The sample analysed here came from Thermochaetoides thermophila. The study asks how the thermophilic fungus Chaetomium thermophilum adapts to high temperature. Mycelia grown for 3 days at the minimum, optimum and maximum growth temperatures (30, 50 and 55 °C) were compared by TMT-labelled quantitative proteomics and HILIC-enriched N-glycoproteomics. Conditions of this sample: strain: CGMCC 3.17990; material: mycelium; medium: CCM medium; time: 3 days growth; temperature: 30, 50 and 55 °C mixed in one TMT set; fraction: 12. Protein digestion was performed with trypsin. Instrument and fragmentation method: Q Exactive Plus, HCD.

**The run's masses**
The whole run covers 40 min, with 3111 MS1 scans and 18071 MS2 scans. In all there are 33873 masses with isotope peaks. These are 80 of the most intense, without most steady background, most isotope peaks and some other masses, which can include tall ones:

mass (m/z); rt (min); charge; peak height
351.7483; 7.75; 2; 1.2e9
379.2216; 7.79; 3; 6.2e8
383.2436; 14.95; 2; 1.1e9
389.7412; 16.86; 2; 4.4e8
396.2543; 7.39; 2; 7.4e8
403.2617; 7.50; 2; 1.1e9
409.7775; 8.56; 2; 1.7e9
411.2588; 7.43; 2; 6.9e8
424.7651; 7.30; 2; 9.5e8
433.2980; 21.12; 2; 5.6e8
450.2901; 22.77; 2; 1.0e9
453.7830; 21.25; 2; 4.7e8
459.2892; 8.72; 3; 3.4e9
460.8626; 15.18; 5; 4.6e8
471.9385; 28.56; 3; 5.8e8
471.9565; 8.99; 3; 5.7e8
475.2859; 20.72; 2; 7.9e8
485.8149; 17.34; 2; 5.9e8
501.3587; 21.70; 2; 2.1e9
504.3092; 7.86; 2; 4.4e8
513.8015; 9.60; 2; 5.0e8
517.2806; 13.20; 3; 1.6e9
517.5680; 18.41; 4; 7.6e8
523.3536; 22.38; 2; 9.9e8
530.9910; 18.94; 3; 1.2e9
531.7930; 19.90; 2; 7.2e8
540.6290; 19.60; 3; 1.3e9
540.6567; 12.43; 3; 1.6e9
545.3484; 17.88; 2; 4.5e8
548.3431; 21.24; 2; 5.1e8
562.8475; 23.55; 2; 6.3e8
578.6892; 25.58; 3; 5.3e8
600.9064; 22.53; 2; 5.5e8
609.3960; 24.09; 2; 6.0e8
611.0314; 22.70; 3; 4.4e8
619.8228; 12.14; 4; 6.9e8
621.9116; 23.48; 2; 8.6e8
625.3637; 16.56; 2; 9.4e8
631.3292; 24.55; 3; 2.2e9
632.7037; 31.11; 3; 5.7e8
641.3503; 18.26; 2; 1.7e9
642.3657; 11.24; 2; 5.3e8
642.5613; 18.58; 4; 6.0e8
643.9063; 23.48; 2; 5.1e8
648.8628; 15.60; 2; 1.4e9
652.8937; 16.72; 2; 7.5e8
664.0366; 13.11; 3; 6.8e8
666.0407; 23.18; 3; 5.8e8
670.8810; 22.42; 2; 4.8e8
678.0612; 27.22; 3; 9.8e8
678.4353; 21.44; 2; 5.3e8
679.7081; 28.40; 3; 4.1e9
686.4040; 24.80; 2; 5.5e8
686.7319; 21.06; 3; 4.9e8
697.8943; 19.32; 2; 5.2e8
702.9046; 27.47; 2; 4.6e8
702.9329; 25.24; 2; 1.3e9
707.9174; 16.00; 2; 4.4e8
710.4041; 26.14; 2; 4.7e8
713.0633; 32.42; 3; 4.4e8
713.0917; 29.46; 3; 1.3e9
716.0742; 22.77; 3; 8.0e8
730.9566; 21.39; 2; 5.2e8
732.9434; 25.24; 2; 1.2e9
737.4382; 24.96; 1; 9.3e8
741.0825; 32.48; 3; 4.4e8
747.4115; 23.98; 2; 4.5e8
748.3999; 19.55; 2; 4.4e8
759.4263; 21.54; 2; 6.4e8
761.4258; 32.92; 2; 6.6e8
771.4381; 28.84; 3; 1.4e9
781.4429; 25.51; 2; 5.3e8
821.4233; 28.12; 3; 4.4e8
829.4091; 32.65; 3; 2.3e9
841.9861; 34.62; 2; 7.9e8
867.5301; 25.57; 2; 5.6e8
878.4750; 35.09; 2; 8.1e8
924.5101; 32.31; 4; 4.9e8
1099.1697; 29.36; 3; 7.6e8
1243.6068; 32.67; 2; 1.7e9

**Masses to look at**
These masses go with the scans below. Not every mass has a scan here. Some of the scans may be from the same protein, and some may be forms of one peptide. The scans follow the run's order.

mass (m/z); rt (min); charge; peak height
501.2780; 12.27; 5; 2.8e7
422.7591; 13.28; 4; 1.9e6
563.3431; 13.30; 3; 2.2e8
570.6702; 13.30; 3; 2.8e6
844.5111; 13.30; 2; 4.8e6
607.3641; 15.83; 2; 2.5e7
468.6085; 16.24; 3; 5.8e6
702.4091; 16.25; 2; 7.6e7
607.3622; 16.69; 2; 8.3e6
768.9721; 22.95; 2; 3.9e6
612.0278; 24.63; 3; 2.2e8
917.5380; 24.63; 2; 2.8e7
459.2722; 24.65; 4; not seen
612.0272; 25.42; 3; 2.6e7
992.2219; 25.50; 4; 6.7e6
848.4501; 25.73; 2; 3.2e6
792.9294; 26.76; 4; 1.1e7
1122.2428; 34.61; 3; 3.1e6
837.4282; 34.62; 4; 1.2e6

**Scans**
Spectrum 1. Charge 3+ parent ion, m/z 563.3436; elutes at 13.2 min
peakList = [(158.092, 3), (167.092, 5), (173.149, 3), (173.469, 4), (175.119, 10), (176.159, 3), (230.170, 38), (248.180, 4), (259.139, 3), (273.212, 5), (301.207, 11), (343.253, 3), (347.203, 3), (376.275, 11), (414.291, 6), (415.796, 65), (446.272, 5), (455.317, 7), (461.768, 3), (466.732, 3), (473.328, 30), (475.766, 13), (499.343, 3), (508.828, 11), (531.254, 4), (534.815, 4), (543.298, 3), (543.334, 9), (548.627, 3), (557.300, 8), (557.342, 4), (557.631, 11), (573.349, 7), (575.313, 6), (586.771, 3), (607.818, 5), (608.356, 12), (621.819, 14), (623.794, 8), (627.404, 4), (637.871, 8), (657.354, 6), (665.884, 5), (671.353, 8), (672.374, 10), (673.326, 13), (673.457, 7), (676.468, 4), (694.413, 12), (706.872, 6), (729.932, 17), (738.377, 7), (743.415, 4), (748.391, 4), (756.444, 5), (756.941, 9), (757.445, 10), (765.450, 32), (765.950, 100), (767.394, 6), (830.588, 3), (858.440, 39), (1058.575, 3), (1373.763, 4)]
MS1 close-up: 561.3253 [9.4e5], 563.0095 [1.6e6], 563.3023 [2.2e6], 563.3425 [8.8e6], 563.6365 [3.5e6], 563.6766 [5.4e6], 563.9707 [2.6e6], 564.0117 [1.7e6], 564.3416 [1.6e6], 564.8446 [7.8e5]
Annotated peaks:
y1 +K[TMT6plex]: 376.275
y2 +P: 473.328
y3 +K[TMT6plex]: 830.588
y3++: 415.796
y5++ +AD: 508.828
y6++ +E: 573.349
y7++ +E: 637.871
y8++ +L: 694.413
b1 +[TMT6plex]-A: 301.207
b2 +L: 414.291
b3 +E: 543.334
b4 +E: 672.374
b5 +A: 743.415
b6 +D: 858.440
b7++ +K[TMT6plex]: 608.356
y2-H2O: 455.317
a1: 273.212
parent-H2O+++: 557.342
tag ion: 230.170
Potential peptides: {"[TMT6plex]-ALEEADK[TMT6plex]PK[TMT6plex]": 0.99}
From: Calnexin-like protein (CTHT_0053590, G0SBH4, Chaetomium thermophilum)

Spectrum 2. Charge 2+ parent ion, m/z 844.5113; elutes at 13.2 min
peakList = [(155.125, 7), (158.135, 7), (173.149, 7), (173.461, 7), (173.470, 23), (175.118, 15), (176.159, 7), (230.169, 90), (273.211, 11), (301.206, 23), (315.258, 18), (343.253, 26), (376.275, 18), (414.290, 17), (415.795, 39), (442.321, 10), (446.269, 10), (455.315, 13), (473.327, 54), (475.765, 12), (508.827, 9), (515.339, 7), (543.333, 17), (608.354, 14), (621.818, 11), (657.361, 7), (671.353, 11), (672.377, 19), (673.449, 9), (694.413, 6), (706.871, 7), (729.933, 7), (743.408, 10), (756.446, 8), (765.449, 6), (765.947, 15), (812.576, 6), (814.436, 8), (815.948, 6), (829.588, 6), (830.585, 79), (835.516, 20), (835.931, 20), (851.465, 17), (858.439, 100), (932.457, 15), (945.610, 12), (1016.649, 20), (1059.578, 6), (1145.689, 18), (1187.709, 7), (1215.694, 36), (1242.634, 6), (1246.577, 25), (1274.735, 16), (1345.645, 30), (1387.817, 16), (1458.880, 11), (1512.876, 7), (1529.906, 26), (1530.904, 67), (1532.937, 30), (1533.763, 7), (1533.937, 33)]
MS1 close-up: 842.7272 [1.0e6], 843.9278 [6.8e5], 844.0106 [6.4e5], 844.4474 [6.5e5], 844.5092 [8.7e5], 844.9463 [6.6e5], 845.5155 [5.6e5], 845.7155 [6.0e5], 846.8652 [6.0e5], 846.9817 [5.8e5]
The same neutral mass as scan 1, in a different charge state and at about the same time. Recurring here: that scan's b5, b6, b7++, y1, y2, y3, y5++ and y8++.
Annotated peaks:
y1 +K[TMT6plex]: 376.275
y2 +P: 473.327
y3 +K[TMT6plex]: 830.585
y4 +D: 945.610
y5 +A: 1016.649
y5++: 508.827
y6 +E: 1145.689
y7 +E: 1274.735
y8 +L: 1387.817
y8++: 694.413
b1 +[TMT6plex]-A: 301.206
b2 +L: 414.290
b3 +E: 543.333
b4 +E: 672.377
b5 +A: 743.408
b6 +D: 858.439
b7 +K[TMT6plex]: 1215.694
b7++: 608.354
y2-H2O: 455.315
y3-H2O: 812.576
a1: 273.211
a3: 515.339
a7: 1187.709
tag ion: 230.169
Potential peptides: {"[TMT6plex]-ALEEADK[TMT6plex]PK[TMT6plex]": 0.99}
From: Calnexin-like protein (CTHT_0053590, G0SBH4, Chaetomium thermophilum)

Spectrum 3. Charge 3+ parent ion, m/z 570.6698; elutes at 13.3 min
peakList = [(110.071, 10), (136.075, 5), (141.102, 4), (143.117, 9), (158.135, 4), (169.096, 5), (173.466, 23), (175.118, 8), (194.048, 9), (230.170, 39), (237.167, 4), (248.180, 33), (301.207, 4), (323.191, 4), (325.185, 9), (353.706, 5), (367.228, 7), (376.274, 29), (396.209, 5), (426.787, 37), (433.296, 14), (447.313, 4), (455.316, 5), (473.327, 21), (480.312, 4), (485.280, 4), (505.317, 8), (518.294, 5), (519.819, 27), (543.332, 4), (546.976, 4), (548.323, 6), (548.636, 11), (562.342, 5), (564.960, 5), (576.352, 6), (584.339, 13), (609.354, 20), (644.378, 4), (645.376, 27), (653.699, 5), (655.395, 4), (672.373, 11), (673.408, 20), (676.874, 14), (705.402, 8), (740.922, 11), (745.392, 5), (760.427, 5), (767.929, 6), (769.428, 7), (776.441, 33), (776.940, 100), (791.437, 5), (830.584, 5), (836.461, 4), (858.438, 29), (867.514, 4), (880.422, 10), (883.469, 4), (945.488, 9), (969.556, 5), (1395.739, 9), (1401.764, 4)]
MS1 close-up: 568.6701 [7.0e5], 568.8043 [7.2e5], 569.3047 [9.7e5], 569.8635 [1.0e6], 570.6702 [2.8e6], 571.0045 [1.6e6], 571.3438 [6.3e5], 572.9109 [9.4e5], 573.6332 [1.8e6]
Relative to scan 1, this peptide measures about 21.98 Da heavier. Recurring here: that scan's b1, b3, b4, y1, y2 and y3. Moved by the same mass, divided by the ion's charge: that scan's b6 to 880.422, y5++ to 519.819, y6++ to 584.339, y8++ to 705.402.
Annotated peaks:
y1 +K[TMT6plex]: 376.274
y2 +P: 473.327
y2++: 237.167
y3 +K[TMT6plex]: 830.584
y5++ +AD[Cation:Na]: 519.819
y6++ +E: 584.339
y8++ +LE: 705.402
b1 +[TMT6plex]-A: 301.207
b3 +LE: 543.332
b4 +E: 672.373
b6 +AD[Cation:Na]: 880.422
y2-H2O: 455.316
a4: 644.378
tag ion: 230.170
Potential peptides: {"[TMT6plex]-ALEEADK[TMT6plex]PK[TMT6plex], carrying a sodium ion in place of a proton (+21.982 Da) at an undetermined site": 0.90}
From: Calnexin-like protein (CTHT_0053590, G0SBH4, Chaetomium thermophilum)

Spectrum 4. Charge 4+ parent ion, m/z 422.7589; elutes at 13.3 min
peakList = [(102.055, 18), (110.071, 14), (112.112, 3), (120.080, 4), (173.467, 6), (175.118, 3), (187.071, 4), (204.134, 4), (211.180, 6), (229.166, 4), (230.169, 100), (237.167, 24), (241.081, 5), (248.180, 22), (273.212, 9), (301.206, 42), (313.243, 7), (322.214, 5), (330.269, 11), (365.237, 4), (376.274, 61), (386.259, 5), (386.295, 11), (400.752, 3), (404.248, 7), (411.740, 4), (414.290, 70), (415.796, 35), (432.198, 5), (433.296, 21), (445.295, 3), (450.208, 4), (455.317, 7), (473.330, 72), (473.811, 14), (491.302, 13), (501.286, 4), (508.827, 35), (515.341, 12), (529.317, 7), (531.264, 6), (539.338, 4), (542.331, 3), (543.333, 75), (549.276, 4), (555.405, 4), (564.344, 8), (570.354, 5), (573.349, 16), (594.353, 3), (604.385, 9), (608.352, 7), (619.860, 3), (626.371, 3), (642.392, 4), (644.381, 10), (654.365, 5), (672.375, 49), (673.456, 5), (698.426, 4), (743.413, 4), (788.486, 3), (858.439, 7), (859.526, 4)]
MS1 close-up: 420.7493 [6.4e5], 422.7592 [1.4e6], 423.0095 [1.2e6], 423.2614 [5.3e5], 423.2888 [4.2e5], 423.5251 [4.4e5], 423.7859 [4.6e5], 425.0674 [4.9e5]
Same neutral mass as scan 2, at another charge and at about the same time. Shared peaks include that scan's b3, b4, b5, b6, b7++, y1, y2 and y5++.
Annotated peaks:
y1 +K[TMT6plex]: 376.274
y2 +P: 473.330
y2++: 237.167
y3++ +K[TMT6plex]: 415.796
y5++ +AD: 508.827
y6++ +E: 573.349
b1 +[TMT6plex]-A: 301.206
b2 +L: 414.290
b3 +E: 543.333
b4 +E: 672.375
b5 +A: 743.413
b6 +D: 858.439
b7++ +K[TMT6plex]: 608.352
y2-H2O: 455.317
y6-H2O++: 564.344
b4-H2O: 654.365
a1: 273.212
a2: 386.295
a3: 515.341
a4: 644.381
AD internal: 187.071
imm. E: 102.055
tag ion: 230.169
Potential peptides: {"[TMT6plex]-ALEEADK[TMT6plex]PK[TMT6plex]": 0.99}
From: Calnexin-like protein (CTHT_0053590, G0SBH4, Chaetomium thermophilum)

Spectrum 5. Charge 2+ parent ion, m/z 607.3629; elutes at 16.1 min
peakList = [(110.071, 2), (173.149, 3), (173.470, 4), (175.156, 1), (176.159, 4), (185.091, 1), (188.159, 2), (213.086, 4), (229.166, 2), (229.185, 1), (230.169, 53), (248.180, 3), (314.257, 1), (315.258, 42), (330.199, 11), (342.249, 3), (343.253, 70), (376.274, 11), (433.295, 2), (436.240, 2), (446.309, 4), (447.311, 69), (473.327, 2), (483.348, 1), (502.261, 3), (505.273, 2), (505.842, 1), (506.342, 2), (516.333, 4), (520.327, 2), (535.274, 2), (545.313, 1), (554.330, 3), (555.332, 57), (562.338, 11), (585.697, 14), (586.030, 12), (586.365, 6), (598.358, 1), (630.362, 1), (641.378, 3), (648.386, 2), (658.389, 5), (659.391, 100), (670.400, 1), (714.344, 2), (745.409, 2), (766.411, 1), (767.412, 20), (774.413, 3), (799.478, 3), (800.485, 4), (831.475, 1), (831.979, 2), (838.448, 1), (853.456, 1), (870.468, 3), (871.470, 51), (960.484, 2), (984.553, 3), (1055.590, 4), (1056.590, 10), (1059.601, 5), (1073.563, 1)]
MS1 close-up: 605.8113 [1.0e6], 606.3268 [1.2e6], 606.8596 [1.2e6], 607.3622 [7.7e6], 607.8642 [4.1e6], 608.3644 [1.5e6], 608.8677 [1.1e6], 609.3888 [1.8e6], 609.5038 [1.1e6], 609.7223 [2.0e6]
Annotated peaks:
y1 +K[TMT6plex]: 376.274
y2 +A: 447.311
y3 +N[Deamidated]: 562.338
y4 +P: 659.391
y4++: 330.199
y5 +D: 774.413
y6 +P: 871.470
y6++: 436.240
b1 +[TMT6plex]-I: 343.253
b3 +PD: 555.332
b5 +PN[Deamidated]: 767.412
b6 +A: 838.448
y3-NH3: 545.313
y4-H2O: 641.378
y6-H2O: 853.456
a1: 315.258
parent-H2O++: 598.358
PD-CO internal: 185.091
PD internal: 213.086
tag ion: 230.169
Potential peptides: {"[TMT6plex]-IPDPN[Deamidated]AK[TMT6plex]": 0.99}
From: Calnexin-like protein (CTHT_0053590, G0SBH4, Chaetomium thermophilum)

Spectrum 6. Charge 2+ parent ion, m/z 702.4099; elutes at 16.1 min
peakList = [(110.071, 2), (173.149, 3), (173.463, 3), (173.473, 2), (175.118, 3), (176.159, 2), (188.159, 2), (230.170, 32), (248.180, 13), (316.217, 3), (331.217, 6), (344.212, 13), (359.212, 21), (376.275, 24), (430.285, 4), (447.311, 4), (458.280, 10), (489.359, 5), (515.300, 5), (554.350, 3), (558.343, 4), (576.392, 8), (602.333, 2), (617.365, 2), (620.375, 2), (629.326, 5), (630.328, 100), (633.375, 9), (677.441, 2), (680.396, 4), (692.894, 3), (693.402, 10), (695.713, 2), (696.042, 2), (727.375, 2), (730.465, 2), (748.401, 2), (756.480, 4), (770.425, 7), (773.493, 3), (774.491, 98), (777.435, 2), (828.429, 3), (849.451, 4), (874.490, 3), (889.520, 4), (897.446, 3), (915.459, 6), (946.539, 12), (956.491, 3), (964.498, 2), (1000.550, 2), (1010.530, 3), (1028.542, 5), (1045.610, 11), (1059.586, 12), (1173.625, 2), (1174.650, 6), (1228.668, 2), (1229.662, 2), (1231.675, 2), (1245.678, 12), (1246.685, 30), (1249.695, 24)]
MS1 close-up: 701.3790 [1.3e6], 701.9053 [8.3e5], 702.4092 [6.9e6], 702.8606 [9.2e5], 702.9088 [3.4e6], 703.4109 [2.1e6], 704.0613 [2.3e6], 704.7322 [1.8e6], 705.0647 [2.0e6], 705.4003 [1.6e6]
Annotated peaks:
y1 +K[TMT6plex]: 376.275
y2 +I: 489.359
y3 +S: 576.392
y4 +T: 677.441
y5 +P: 774.491
y6 +D: 889.520
y7 +G: 946.539
y8 +V: 1045.610
b1 +[TMT6plex]-E: 359.212
b2 +V: 458.280
b3 +G: 515.300
b4 +D: 630.328
b5 +P: 727.375
b6 +T: 828.429
b7 +S: 915.459
b8 +I: 1028.542
y5-H2O: 756.480
b7-H2O: 897.446
b8-H2O: 1010.530
a1: 331.217
a2: 430.285
a4: 602.333
a8: 1000.550
parent-H2O++: 693.402
tag ion: 230.170
Potential peptides: {"[TMT6plex]-EVGDPTSIK[TMT6plex]": 0.99}
From: Guanine nucleotide-binding protein subunit gamma (CTHT_0069370, G0SHB0, Chaetomium thermophilum)

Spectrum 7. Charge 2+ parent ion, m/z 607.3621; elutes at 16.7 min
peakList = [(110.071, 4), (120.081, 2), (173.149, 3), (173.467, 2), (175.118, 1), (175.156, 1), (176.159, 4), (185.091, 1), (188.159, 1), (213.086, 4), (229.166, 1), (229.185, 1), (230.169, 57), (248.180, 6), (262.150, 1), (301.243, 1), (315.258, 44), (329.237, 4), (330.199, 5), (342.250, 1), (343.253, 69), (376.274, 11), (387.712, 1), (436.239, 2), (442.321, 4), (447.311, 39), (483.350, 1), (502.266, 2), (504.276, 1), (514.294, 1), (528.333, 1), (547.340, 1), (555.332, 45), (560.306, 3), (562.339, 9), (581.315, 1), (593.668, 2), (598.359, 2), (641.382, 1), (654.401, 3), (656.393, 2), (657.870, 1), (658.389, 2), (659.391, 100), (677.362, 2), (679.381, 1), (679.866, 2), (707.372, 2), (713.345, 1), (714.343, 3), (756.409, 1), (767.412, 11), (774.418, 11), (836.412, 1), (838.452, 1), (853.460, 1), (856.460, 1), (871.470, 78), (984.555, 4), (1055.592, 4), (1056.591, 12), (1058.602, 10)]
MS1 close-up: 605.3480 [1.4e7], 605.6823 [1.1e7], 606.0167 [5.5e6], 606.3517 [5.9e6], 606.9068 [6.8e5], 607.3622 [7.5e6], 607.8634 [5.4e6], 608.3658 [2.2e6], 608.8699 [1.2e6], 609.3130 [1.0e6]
The same precursor as scan 5. Shared peaks include scan 5's y1, y2, y3, y4, y4++, y5, y6 and y6++.
Annotated peaks:
y1 +K[TMT6plex]: 376.274
y2 +A: 447.311
y3 +N[Deamidated]: 562.339
y4 +P: 659.391
y4++: 330.199
y5 +D: 774.418
y5++: 387.712
y6 +P: 871.470
y6++: 436.239
b1 +[TMT6plex]-I: 343.253
b3 +PD: 555.332
b5 +PN[Deamidated]: 767.412
b6 +A: 838.452
y4-H2O: 641.382
y5-H2O: 756.409
y6-H2O: 853.460
a1: 315.258
parent-H2O++: 598.359
PD-CO internal: 185.091
PD internal: 213.086
tag ion: 230.169
Potential peptides: {"[TMT6plex]-IPDPN[Deamidated]AK[TMT6plex]": 0.99}
From: Calnexin-like protein (CTHT_0053590, G0SBH4, Chaetomium thermophilum)

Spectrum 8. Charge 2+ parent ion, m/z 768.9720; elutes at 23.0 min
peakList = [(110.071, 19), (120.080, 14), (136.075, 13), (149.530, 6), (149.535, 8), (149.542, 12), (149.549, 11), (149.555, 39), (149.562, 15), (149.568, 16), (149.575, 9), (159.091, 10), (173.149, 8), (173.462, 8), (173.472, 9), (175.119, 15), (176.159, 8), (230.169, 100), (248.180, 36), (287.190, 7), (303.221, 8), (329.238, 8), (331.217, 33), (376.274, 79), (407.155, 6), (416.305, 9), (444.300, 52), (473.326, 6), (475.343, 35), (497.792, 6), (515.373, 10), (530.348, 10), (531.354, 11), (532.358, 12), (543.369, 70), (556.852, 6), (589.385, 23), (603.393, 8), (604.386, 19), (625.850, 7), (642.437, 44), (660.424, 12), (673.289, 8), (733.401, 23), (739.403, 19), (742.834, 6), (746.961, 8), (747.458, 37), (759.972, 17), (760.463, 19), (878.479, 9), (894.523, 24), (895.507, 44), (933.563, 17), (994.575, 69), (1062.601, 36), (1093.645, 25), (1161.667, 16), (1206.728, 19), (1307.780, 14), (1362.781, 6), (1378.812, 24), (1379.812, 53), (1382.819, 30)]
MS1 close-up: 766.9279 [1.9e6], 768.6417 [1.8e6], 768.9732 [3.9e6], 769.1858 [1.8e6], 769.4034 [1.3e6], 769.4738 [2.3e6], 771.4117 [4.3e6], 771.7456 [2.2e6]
Annotated peaks:
y1 +K[TMT6plex]: 376.274
y2 +V: 475.343
y3 +E: 604.386
y5 +QY: 895.507
y6 +V: 994.575
y6++: 497.792
y7 +V: 1093.645
y8 +L: 1206.728
b1 +[TMT6plex]-T: 331.217
b2 +L: 444.300
b3 +V: 543.369
b4 +V: 642.437
b6 +QY: 933.563
b7 +E: 1062.601
b8 +V: 1161.667
y5-NH3: 878.479
a1: 303.221
a2: 416.305
a3: 515.373
parent-H2O++: 759.972
parent-NH3++: 760.463
imm. Y: 136.075
tag ion: 230.169
Potential peptides: {"[TMT6plex]-TLVVQYEVK[TMT6plex]": 0.99}
From: Calnexin-like protein (CTHT_0053590, G0SBH4, Chaetomium thermophilum)

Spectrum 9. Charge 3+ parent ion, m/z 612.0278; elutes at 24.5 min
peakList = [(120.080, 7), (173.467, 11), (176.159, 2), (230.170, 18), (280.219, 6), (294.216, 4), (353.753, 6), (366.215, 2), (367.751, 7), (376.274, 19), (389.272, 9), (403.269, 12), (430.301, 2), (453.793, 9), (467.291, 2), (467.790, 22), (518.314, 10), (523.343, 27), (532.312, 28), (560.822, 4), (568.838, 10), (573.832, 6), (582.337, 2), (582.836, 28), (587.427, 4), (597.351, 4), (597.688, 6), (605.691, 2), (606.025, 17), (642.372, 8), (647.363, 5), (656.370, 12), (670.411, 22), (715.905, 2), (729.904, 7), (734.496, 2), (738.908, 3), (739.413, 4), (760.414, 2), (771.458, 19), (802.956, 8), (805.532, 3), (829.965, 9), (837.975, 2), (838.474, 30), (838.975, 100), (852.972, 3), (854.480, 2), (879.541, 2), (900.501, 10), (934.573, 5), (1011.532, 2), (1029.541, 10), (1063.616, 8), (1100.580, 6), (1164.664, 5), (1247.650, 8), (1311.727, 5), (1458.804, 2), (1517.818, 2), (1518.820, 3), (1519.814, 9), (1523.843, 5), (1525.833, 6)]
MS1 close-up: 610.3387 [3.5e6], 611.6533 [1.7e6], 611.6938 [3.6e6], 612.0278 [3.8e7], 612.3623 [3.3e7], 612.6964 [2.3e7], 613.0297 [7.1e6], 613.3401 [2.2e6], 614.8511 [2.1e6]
Annotated peaks:
y1 +K[TMT6plex]: 376.274
y2 +F: 523.343
y3 +F: 670.411
y4 +T: 771.458
y5 +E: 900.501
y6 +E: 1029.541
y7 +A: 1100.580
y8 +F: 1247.650
b1 +[TMT6plex]-K[TMT6plex]: 587.427
b1++: 294.216
b2 +F: 734.496
b2++: 367.751
b3 +A: 805.532
b3++: 403.269
b4 +E: 934.573
b4++: 467.790
b5 +E: 1063.616
b5++: 532.312
b6 +T: 1164.664
b6++: 582.836
b7 +F: 1311.727
b7++: 656.370
b8 +F: 1458.804
b8++: 729.904
y6-H2O: 1011.532
b6-H2O++: 573.832
b7-H2O++: 647.363
parent-H2O+++: 606.025
imm. F: 120.080
tag ion: 230.170
Potential peptides: {"[TMT6plex]-K[TMT6plex]FAEETFFK[TMT6plex]": 0.99}
From: Calnexin-like protein (CTHT_0053590, G0SBH4, Chaetomium thermophilum)

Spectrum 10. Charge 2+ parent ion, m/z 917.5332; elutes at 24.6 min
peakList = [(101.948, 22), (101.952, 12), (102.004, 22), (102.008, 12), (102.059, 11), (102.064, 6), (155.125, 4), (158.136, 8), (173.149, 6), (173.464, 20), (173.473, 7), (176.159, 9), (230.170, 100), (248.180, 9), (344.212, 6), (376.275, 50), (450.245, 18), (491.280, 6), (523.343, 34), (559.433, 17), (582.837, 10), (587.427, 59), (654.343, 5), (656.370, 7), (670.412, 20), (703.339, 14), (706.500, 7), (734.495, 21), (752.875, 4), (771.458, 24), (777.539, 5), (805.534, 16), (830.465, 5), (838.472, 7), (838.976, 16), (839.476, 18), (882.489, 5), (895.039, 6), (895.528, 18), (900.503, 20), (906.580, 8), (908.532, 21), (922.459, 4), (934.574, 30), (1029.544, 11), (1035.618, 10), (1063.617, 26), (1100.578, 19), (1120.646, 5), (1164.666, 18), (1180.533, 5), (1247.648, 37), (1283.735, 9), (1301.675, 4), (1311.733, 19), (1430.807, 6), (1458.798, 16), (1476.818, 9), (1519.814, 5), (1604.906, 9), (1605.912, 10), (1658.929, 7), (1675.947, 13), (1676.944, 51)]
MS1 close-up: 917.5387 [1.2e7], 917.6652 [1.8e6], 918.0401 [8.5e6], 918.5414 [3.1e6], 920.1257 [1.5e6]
The same neutral mass as scan 9, in a different charge state and at about the same time. The peaks in common include that scan's y1, y2, y3, y4, y5, y6, y7 and y8.
Annotated peaks:
y1 +K[TMT6plex]: 376.275
y2 +F: 523.343
y3 +F: 670.412
y4 +T: 771.458
y5 +E: 900.503
y6 +E: 1029.544
y7 +A: 1100.578
y8 +F: 1247.648
b1 +[TMT6plex]-K[TMT6plex]: 587.427
b2 +F: 734.495
b3 +A: 805.534
b4 +E: 934.574
b5 +E: 1063.617
b6 +T: 1164.666
b6++: 582.837
b7 +F: 1311.733
b7++: 656.370
b8 +F: 1458.798
y5-H2O: 882.489
a1: 559.433
a2: 706.500
a3: 777.539
a4: 906.580
a5: 1035.618
a7: 1283.735
a8: 1430.807
parent-H2O++: 908.532
tag ion: 230.170
Potential peptides: {"[TMT6plex]-K[TMT6plex]FAEETFFK[TMT6plex]": 0.99}
From: Calnexin-like protein (CTHT_0053590, G0SBH4, Chaetomium thermophilum)

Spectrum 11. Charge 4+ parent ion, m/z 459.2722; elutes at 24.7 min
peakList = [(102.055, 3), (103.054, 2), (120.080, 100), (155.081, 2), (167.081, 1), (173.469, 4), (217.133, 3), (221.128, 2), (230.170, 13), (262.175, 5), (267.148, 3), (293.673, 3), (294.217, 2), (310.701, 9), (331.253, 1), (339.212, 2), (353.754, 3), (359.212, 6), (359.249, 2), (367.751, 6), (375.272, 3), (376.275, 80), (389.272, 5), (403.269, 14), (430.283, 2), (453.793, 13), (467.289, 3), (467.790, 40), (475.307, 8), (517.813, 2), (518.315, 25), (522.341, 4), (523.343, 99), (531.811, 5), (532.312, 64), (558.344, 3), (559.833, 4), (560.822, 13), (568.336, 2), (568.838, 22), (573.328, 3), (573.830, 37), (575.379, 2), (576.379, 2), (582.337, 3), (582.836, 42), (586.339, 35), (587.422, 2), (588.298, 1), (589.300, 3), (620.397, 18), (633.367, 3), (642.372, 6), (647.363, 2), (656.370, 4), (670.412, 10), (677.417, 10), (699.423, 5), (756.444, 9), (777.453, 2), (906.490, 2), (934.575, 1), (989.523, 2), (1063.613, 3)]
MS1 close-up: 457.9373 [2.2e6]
The same neutral mass as scan 9, at another charge and at about the same time. The peaks in common include scan 9's b4++, b5, b5++, b6++, b7++, y1, y2 and y3.
Annotated peaks:
y1 +K[TMT6plex]: 376.275
y2 +F: 523.343
y2++: 262.175
y3 +F: 670.412
b1 +[TMT6plex]-K[TMT6plex]: 587.422
b1++: 294.217
b2++ +F: 367.751
b3++ +A: 403.269
b4 +E: 934.575
b4++: 467.790
b5 +E: 1063.613
b5++: 532.312
b6++ +T: 582.836
b7++ +F: 656.370
y1-NH3: 359.249
b6-H2O++: 573.830
b7-H2O++: 647.363
imm. E: 102.055
imm. F: 120.080
tag ion: 230.170
Potential peptides: {"[TMT6plex]-K[TMT6plex]FAEETFFK[TMT6plex]": 0.99}
From: Calnexin-like protein (CTHT_0053590, G0SBH4, Chaetomium thermophilum)

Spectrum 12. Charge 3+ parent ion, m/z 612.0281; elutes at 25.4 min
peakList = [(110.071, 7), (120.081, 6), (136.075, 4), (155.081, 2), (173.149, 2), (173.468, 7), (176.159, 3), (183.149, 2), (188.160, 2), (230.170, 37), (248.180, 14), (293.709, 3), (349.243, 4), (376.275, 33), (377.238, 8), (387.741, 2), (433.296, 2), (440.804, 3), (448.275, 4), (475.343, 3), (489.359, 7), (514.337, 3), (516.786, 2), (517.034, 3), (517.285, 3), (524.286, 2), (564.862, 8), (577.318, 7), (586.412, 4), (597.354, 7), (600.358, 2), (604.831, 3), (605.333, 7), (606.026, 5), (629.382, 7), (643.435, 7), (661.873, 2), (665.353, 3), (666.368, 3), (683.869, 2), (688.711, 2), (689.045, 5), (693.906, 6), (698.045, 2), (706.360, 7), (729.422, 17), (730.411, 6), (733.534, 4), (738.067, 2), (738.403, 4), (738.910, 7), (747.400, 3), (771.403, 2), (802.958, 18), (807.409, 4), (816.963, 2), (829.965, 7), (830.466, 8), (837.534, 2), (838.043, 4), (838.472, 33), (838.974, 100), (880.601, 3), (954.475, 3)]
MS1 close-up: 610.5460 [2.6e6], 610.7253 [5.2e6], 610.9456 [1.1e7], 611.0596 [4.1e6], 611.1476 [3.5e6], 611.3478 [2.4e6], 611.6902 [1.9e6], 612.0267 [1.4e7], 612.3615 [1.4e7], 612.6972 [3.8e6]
Annotated peaks:
y1 +K[TMT6plex]: 376.275
y2 +K[TMT6plex]: 733.534
y3 +F: 880.601
y3++: 440.804
y4++ +F: 514.337
y5++ +T: 564.862
y6++ +E: 629.382
y7++ +E: 693.906
y8++ +A: 729.422
b1 +[TMT6plex]-F: 377.238
b2 +A: 448.275
b3 +E: 577.318
b4 +E: 706.360
b5 +T: 807.409
b6 +F: 954.475
a1: 349.243
parent-H2O+++: 606.026
imm. F: 120.081
tag ion: 230.170
Potential peptides: {"[TMT6plex]-FAEETFFK[TMT6plex]K[TMT6plex]": 0.99}
From: Calnexin-like protein (CTHT_0053590, G0SBH4, Chaetomium thermophilum)

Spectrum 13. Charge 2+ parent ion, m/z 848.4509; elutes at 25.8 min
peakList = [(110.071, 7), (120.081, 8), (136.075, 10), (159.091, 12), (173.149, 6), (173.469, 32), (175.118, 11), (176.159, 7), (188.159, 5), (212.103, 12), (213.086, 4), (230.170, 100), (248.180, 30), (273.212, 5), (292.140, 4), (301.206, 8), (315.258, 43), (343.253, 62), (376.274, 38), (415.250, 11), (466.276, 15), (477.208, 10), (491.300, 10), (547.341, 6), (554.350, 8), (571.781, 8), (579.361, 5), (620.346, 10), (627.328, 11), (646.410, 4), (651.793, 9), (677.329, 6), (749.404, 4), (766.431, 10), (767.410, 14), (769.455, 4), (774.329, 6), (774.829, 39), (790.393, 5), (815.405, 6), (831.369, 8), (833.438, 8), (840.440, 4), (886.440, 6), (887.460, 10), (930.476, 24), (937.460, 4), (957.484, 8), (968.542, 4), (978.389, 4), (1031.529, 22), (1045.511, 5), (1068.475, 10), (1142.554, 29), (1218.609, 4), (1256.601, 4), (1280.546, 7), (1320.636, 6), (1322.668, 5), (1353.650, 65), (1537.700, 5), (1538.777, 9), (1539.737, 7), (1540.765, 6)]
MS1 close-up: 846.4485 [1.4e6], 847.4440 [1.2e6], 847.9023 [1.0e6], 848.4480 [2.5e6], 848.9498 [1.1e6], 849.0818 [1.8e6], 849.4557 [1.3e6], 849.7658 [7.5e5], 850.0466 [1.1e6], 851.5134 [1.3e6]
Annotated peaks:
y1 +K[TMT6plex]: 376.274
y2 +D: 491.300
y3 +E: 620.346
y4 +F: 767.410
y5 +Y: 930.476
y6 +D: 1045.511
y7 +P: 1142.554
y7++: 571.781
y8 +N: 1256.601
y9 +P: 1353.650
y9++: 677.329
b1 +[TMT6plex]-I: 343.253
b3 +PN: 554.350
b5 +PD: 766.431
b9: 1320.636
b5-NH3: 749.404
a1: 315.258
PN internal: 212.103
PD internal: 213.086
imm. F: 120.081
imm. Y: 136.075
tag ion: 230.170
Potential peptides: {"[TMT6plex]-IPNPDYFEDK[TMT6plex]": 0.99}
From: Calnexin-like protein (CTHT_0053590, G0SBH4, Chaetomium thermophilum)

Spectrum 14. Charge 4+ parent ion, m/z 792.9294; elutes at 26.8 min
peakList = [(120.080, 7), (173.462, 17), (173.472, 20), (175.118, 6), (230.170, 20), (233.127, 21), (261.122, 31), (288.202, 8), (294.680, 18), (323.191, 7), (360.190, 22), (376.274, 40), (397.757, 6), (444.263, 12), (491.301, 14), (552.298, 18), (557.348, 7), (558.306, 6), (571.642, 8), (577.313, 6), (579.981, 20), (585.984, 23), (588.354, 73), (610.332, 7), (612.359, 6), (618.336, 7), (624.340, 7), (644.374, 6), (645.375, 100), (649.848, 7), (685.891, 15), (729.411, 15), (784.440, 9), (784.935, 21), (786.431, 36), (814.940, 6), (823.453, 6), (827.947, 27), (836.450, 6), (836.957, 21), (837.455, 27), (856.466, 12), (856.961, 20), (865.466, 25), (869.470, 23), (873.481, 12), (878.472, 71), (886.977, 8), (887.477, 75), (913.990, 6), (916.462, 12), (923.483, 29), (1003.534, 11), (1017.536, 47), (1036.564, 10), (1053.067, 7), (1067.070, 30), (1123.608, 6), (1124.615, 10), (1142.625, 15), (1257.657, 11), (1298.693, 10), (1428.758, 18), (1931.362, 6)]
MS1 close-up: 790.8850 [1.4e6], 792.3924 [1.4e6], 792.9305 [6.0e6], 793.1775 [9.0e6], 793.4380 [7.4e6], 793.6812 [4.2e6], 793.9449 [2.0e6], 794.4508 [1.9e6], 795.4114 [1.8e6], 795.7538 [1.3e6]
Annotated peaks:
y1 +K[TMT6plex]: 376.274
y2 +D: 491.301
y3 +P: 588.354
y3++: 294.680
y4 +G: 645.375
y4++: 323.191
y6 +MF: 923.483
y7 +I: 1036.564
y9 +YV: 1298.693
y9++: 649.848
b6++: 612.359
b7++ +F: 685.891
b8++ +S: 729.411
b9++ +N: 786.431
b10++ +T: 836.957
b10+++: 558.306
b11++ +T: 887.477
b12+++ +P: 624.340
b13++ +Y: 1017.536
b14++ +V: 1067.070
b15++ +I: 1123.608
b10-H2O++: 827.947
b11-H2O++: 878.472
PY-CO internal: 233.127
PY internal: 261.122
PYV internal: 360.190
imm. F: 120.080
tag ion: 230.170
b10++ 13C: 837.455
Potential peptides: {"[TMT6plex]-K[TMT6plex]LHQEEFSNTTPYVIMFGPDK[TMT6plex]": 0.99}
From: Calnexin-like protein (CTHT_0053590, G0SBH4, Chaetomium thermophilum)

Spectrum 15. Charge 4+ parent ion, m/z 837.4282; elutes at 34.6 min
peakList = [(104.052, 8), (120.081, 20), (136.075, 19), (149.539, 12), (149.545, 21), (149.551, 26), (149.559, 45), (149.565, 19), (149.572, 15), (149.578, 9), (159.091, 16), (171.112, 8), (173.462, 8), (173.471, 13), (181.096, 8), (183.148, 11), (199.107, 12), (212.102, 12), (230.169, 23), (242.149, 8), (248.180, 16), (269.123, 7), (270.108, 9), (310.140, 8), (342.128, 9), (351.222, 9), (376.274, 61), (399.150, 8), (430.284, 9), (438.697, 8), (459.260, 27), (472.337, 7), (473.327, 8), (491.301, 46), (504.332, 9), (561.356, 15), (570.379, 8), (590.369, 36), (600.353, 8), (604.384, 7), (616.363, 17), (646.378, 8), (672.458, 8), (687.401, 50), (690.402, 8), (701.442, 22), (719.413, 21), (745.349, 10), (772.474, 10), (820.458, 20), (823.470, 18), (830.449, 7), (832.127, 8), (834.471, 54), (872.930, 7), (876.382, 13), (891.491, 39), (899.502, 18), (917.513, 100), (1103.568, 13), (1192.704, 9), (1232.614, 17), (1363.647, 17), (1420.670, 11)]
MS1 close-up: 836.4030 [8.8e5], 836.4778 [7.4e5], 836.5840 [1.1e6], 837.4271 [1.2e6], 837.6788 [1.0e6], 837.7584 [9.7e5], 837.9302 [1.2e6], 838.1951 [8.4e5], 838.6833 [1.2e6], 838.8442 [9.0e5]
Annotated peaks:
y1 +K[TMT6plex]: 376.274
y2 +D: 491.301
y3 +V: 590.369
y4 +E: 719.413
y5 +T: 820.458
y6 +P: 917.513
y6++: 459.260
b2 +[TMT6plex]-SI: 430.284
b3 +W: 616.363
b4 +A: 687.401
b5 +F: 834.471
b6 +G: 891.491
b8 +PD: 1103.568
b9 +E: 1232.614
b10 +M: 1363.647
b11 +G: 1420.670
y6-H2O: 899.502
PT-CO internal: 171.112
PT-H2O internal: 181.096
PT internal: 199.107
PN internal: 212.102
LQ internal: 242.149
GPN internal: 269.123
GPD internal: 270.108
PDE internal: 342.128
GPDE internal: 399.150
imm. M: 104.052
imm. F: 120.081
imm. W: 159.091
tag ion: 230.169
Potential peptides: {"[TMT6plex]-SIWAFGPDEMGPNILQDDTLPTEVDK[TMT6plex]": 0.99}
From: 116 kDa u5 small nuclear ribonucleoprotein component-like protein (CTHT_0054900, G0SBV2, Chaetomium thermophilum)

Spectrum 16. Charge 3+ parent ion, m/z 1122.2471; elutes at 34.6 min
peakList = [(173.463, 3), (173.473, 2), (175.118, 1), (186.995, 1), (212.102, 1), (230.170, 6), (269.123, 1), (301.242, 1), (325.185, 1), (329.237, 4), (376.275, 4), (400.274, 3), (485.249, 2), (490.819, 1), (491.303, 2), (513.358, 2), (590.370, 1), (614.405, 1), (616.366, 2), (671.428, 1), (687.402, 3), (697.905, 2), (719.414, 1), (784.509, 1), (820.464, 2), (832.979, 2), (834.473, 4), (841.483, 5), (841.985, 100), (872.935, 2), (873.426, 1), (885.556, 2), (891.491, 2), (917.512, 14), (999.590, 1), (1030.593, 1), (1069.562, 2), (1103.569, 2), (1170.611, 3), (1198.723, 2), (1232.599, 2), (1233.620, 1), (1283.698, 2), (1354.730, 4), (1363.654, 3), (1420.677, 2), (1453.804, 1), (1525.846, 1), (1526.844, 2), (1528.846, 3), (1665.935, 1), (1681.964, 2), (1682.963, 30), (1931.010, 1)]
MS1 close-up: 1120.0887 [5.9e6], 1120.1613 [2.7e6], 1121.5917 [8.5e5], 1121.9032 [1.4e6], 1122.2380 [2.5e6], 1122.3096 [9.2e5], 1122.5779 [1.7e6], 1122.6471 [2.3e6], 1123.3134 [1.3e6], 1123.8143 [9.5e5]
Annotated peaks:
y1 +K[TMT6plex]: 376.275
y2 +D: 491.303
y3 +V: 590.370
y4 +E: 719.414
y5 +T: 820.464
y6 +P: 917.512
y7 +L: 1030.593
b3 +[TMT6plex]-SIW: 616.366
b4 +A: 687.402
b5 +F: 834.473
b6 +G: 891.491
b8 +PD: 1103.569
tag ion: 230.170
Potential peptides: {"[TMT6plex]-SIWAFGPDEM[Oxidation]GPNILQDDTLPTEVDK[TMT6plex] picked at isotope +2": 0.70, "[TMT6plex]-SIWAFGPDEMGP[Oxidation]NILQDDTLPTEVDK[TMT6plex] picked at isotope +2": 0.15, "[TMT6plex]-SIWAFGPDEM[Oxidation]GPN[Deamidated]ILQDDTLPTEVDK[TMT6plex] picked at isotope +1": 0.05}
From: 116 kDa u5 small nuclear ribonucleoprotein component-like protein (CTHT_0054900, G0SBV2, Chaetomium thermophilum)

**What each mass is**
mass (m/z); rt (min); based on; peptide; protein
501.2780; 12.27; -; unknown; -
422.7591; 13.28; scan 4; [TMT6plex]-ALEEADK[TMT6plex]PK[TMT6plex]; Calnexin-like protein (G0SBH4)
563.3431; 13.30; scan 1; [TMT6plex]-ALEEADK[TMT6plex]PK[TMT6plex]; Calnexin-like protein (G0SBH4)
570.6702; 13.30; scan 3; [TMT6plex]-ALEEADK[TMT6plex]PK[TMT6plex] with a sodium ion in place of a proton (+21.982 Da); the site is not settled; Calnexin-like protein (G0SBH4)
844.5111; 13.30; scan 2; [TMT6plex]-ALEEADK[TMT6plex]PK[TMT6plex]; Calnexin-like protein (G0SBH4)
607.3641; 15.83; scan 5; [TMT6plex]-IPDPN[Deamidated]AK[TMT6plex]; Calnexin-like protein (G0SBH4)
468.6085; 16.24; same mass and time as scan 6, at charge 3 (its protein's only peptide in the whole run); [TMT6plex]-EVGDPTSIK[TMT6plex]; Guanine nucleotide-binding protein subunit gamma (G0SHB0) (rests on one peptide)
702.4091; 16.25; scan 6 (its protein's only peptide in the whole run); [TMT6plex]-EVGDPTSIK[TMT6plex]; Guanine nucleotide-binding protein subunit gamma (G0SHB0) (rests on one peptide)
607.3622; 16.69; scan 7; [TMT6plex]-IPDPN[Deamidated]AK[TMT6plex]; Calnexin-like protein (G0SBH4)
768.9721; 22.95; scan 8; [TMT6plex]-TLVVQYEVK[TMT6plex]; Calnexin-like protein (G0SBH4)
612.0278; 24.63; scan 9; [TMT6plex]-K[TMT6plex]FAEETFFK[TMT6plex]; Calnexin-like protein (G0SBH4)
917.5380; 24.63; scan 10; [TMT6plex]-K[TMT6plex]FAEETFFK[TMT6plex]; Calnexin-like protein (G0SBH4)
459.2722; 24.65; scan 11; [TMT6plex]-K[TMT6plex]FAEETFFK[TMT6plex]; Calnexin-like protein (G0SBH4)
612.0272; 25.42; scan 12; [TMT6plex]-FAEETFFK[TMT6plex]K[TMT6plex]; Calnexin-like protein (G0SBH4)
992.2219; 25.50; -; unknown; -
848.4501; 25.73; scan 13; [TMT6plex]-IPNPDYFEDK[TMT6plex]; Calnexin-like protein (G0SBH4)
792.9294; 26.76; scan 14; [TMT6plex]-K[TMT6plex]LHQEEFSNTTPYVIMFGPDK[TMT6plex]; Calnexin-like protein (G0SBH4)
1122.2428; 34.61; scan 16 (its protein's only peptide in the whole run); [TMT6plex]-SIWAFGPDEM[Oxidation]GPNILQDDTLPTEVDK[TMT6plex] picked at isotope +2 (modification uncertain); 116 kDa u5 small nuclear ribonucleoprotein component-like protein (G0SBV2) (rests on one peptide)
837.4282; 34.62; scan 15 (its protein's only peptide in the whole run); [TMT6plex]-SIWAFGPDEMGPNILQDDTLPTEVDK[TMT6plex]; 116 kDa u5 small nuclear ribonucleoprotein component-like protein (G0SBV2) (rests on one peptide)

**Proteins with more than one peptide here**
- Scans 1, 2, 3, 4, 5, 7, 8, 9, 10, 11, 12, 13 and 14: 7 peptides of Calnexin-like protein (CTHT_0053590, G0SBH4, Chaetomium thermophilum). These scans cover residues 138-146, 166-186, 282-288, 391-400, 438-447 and 453-461 of its 575 residues.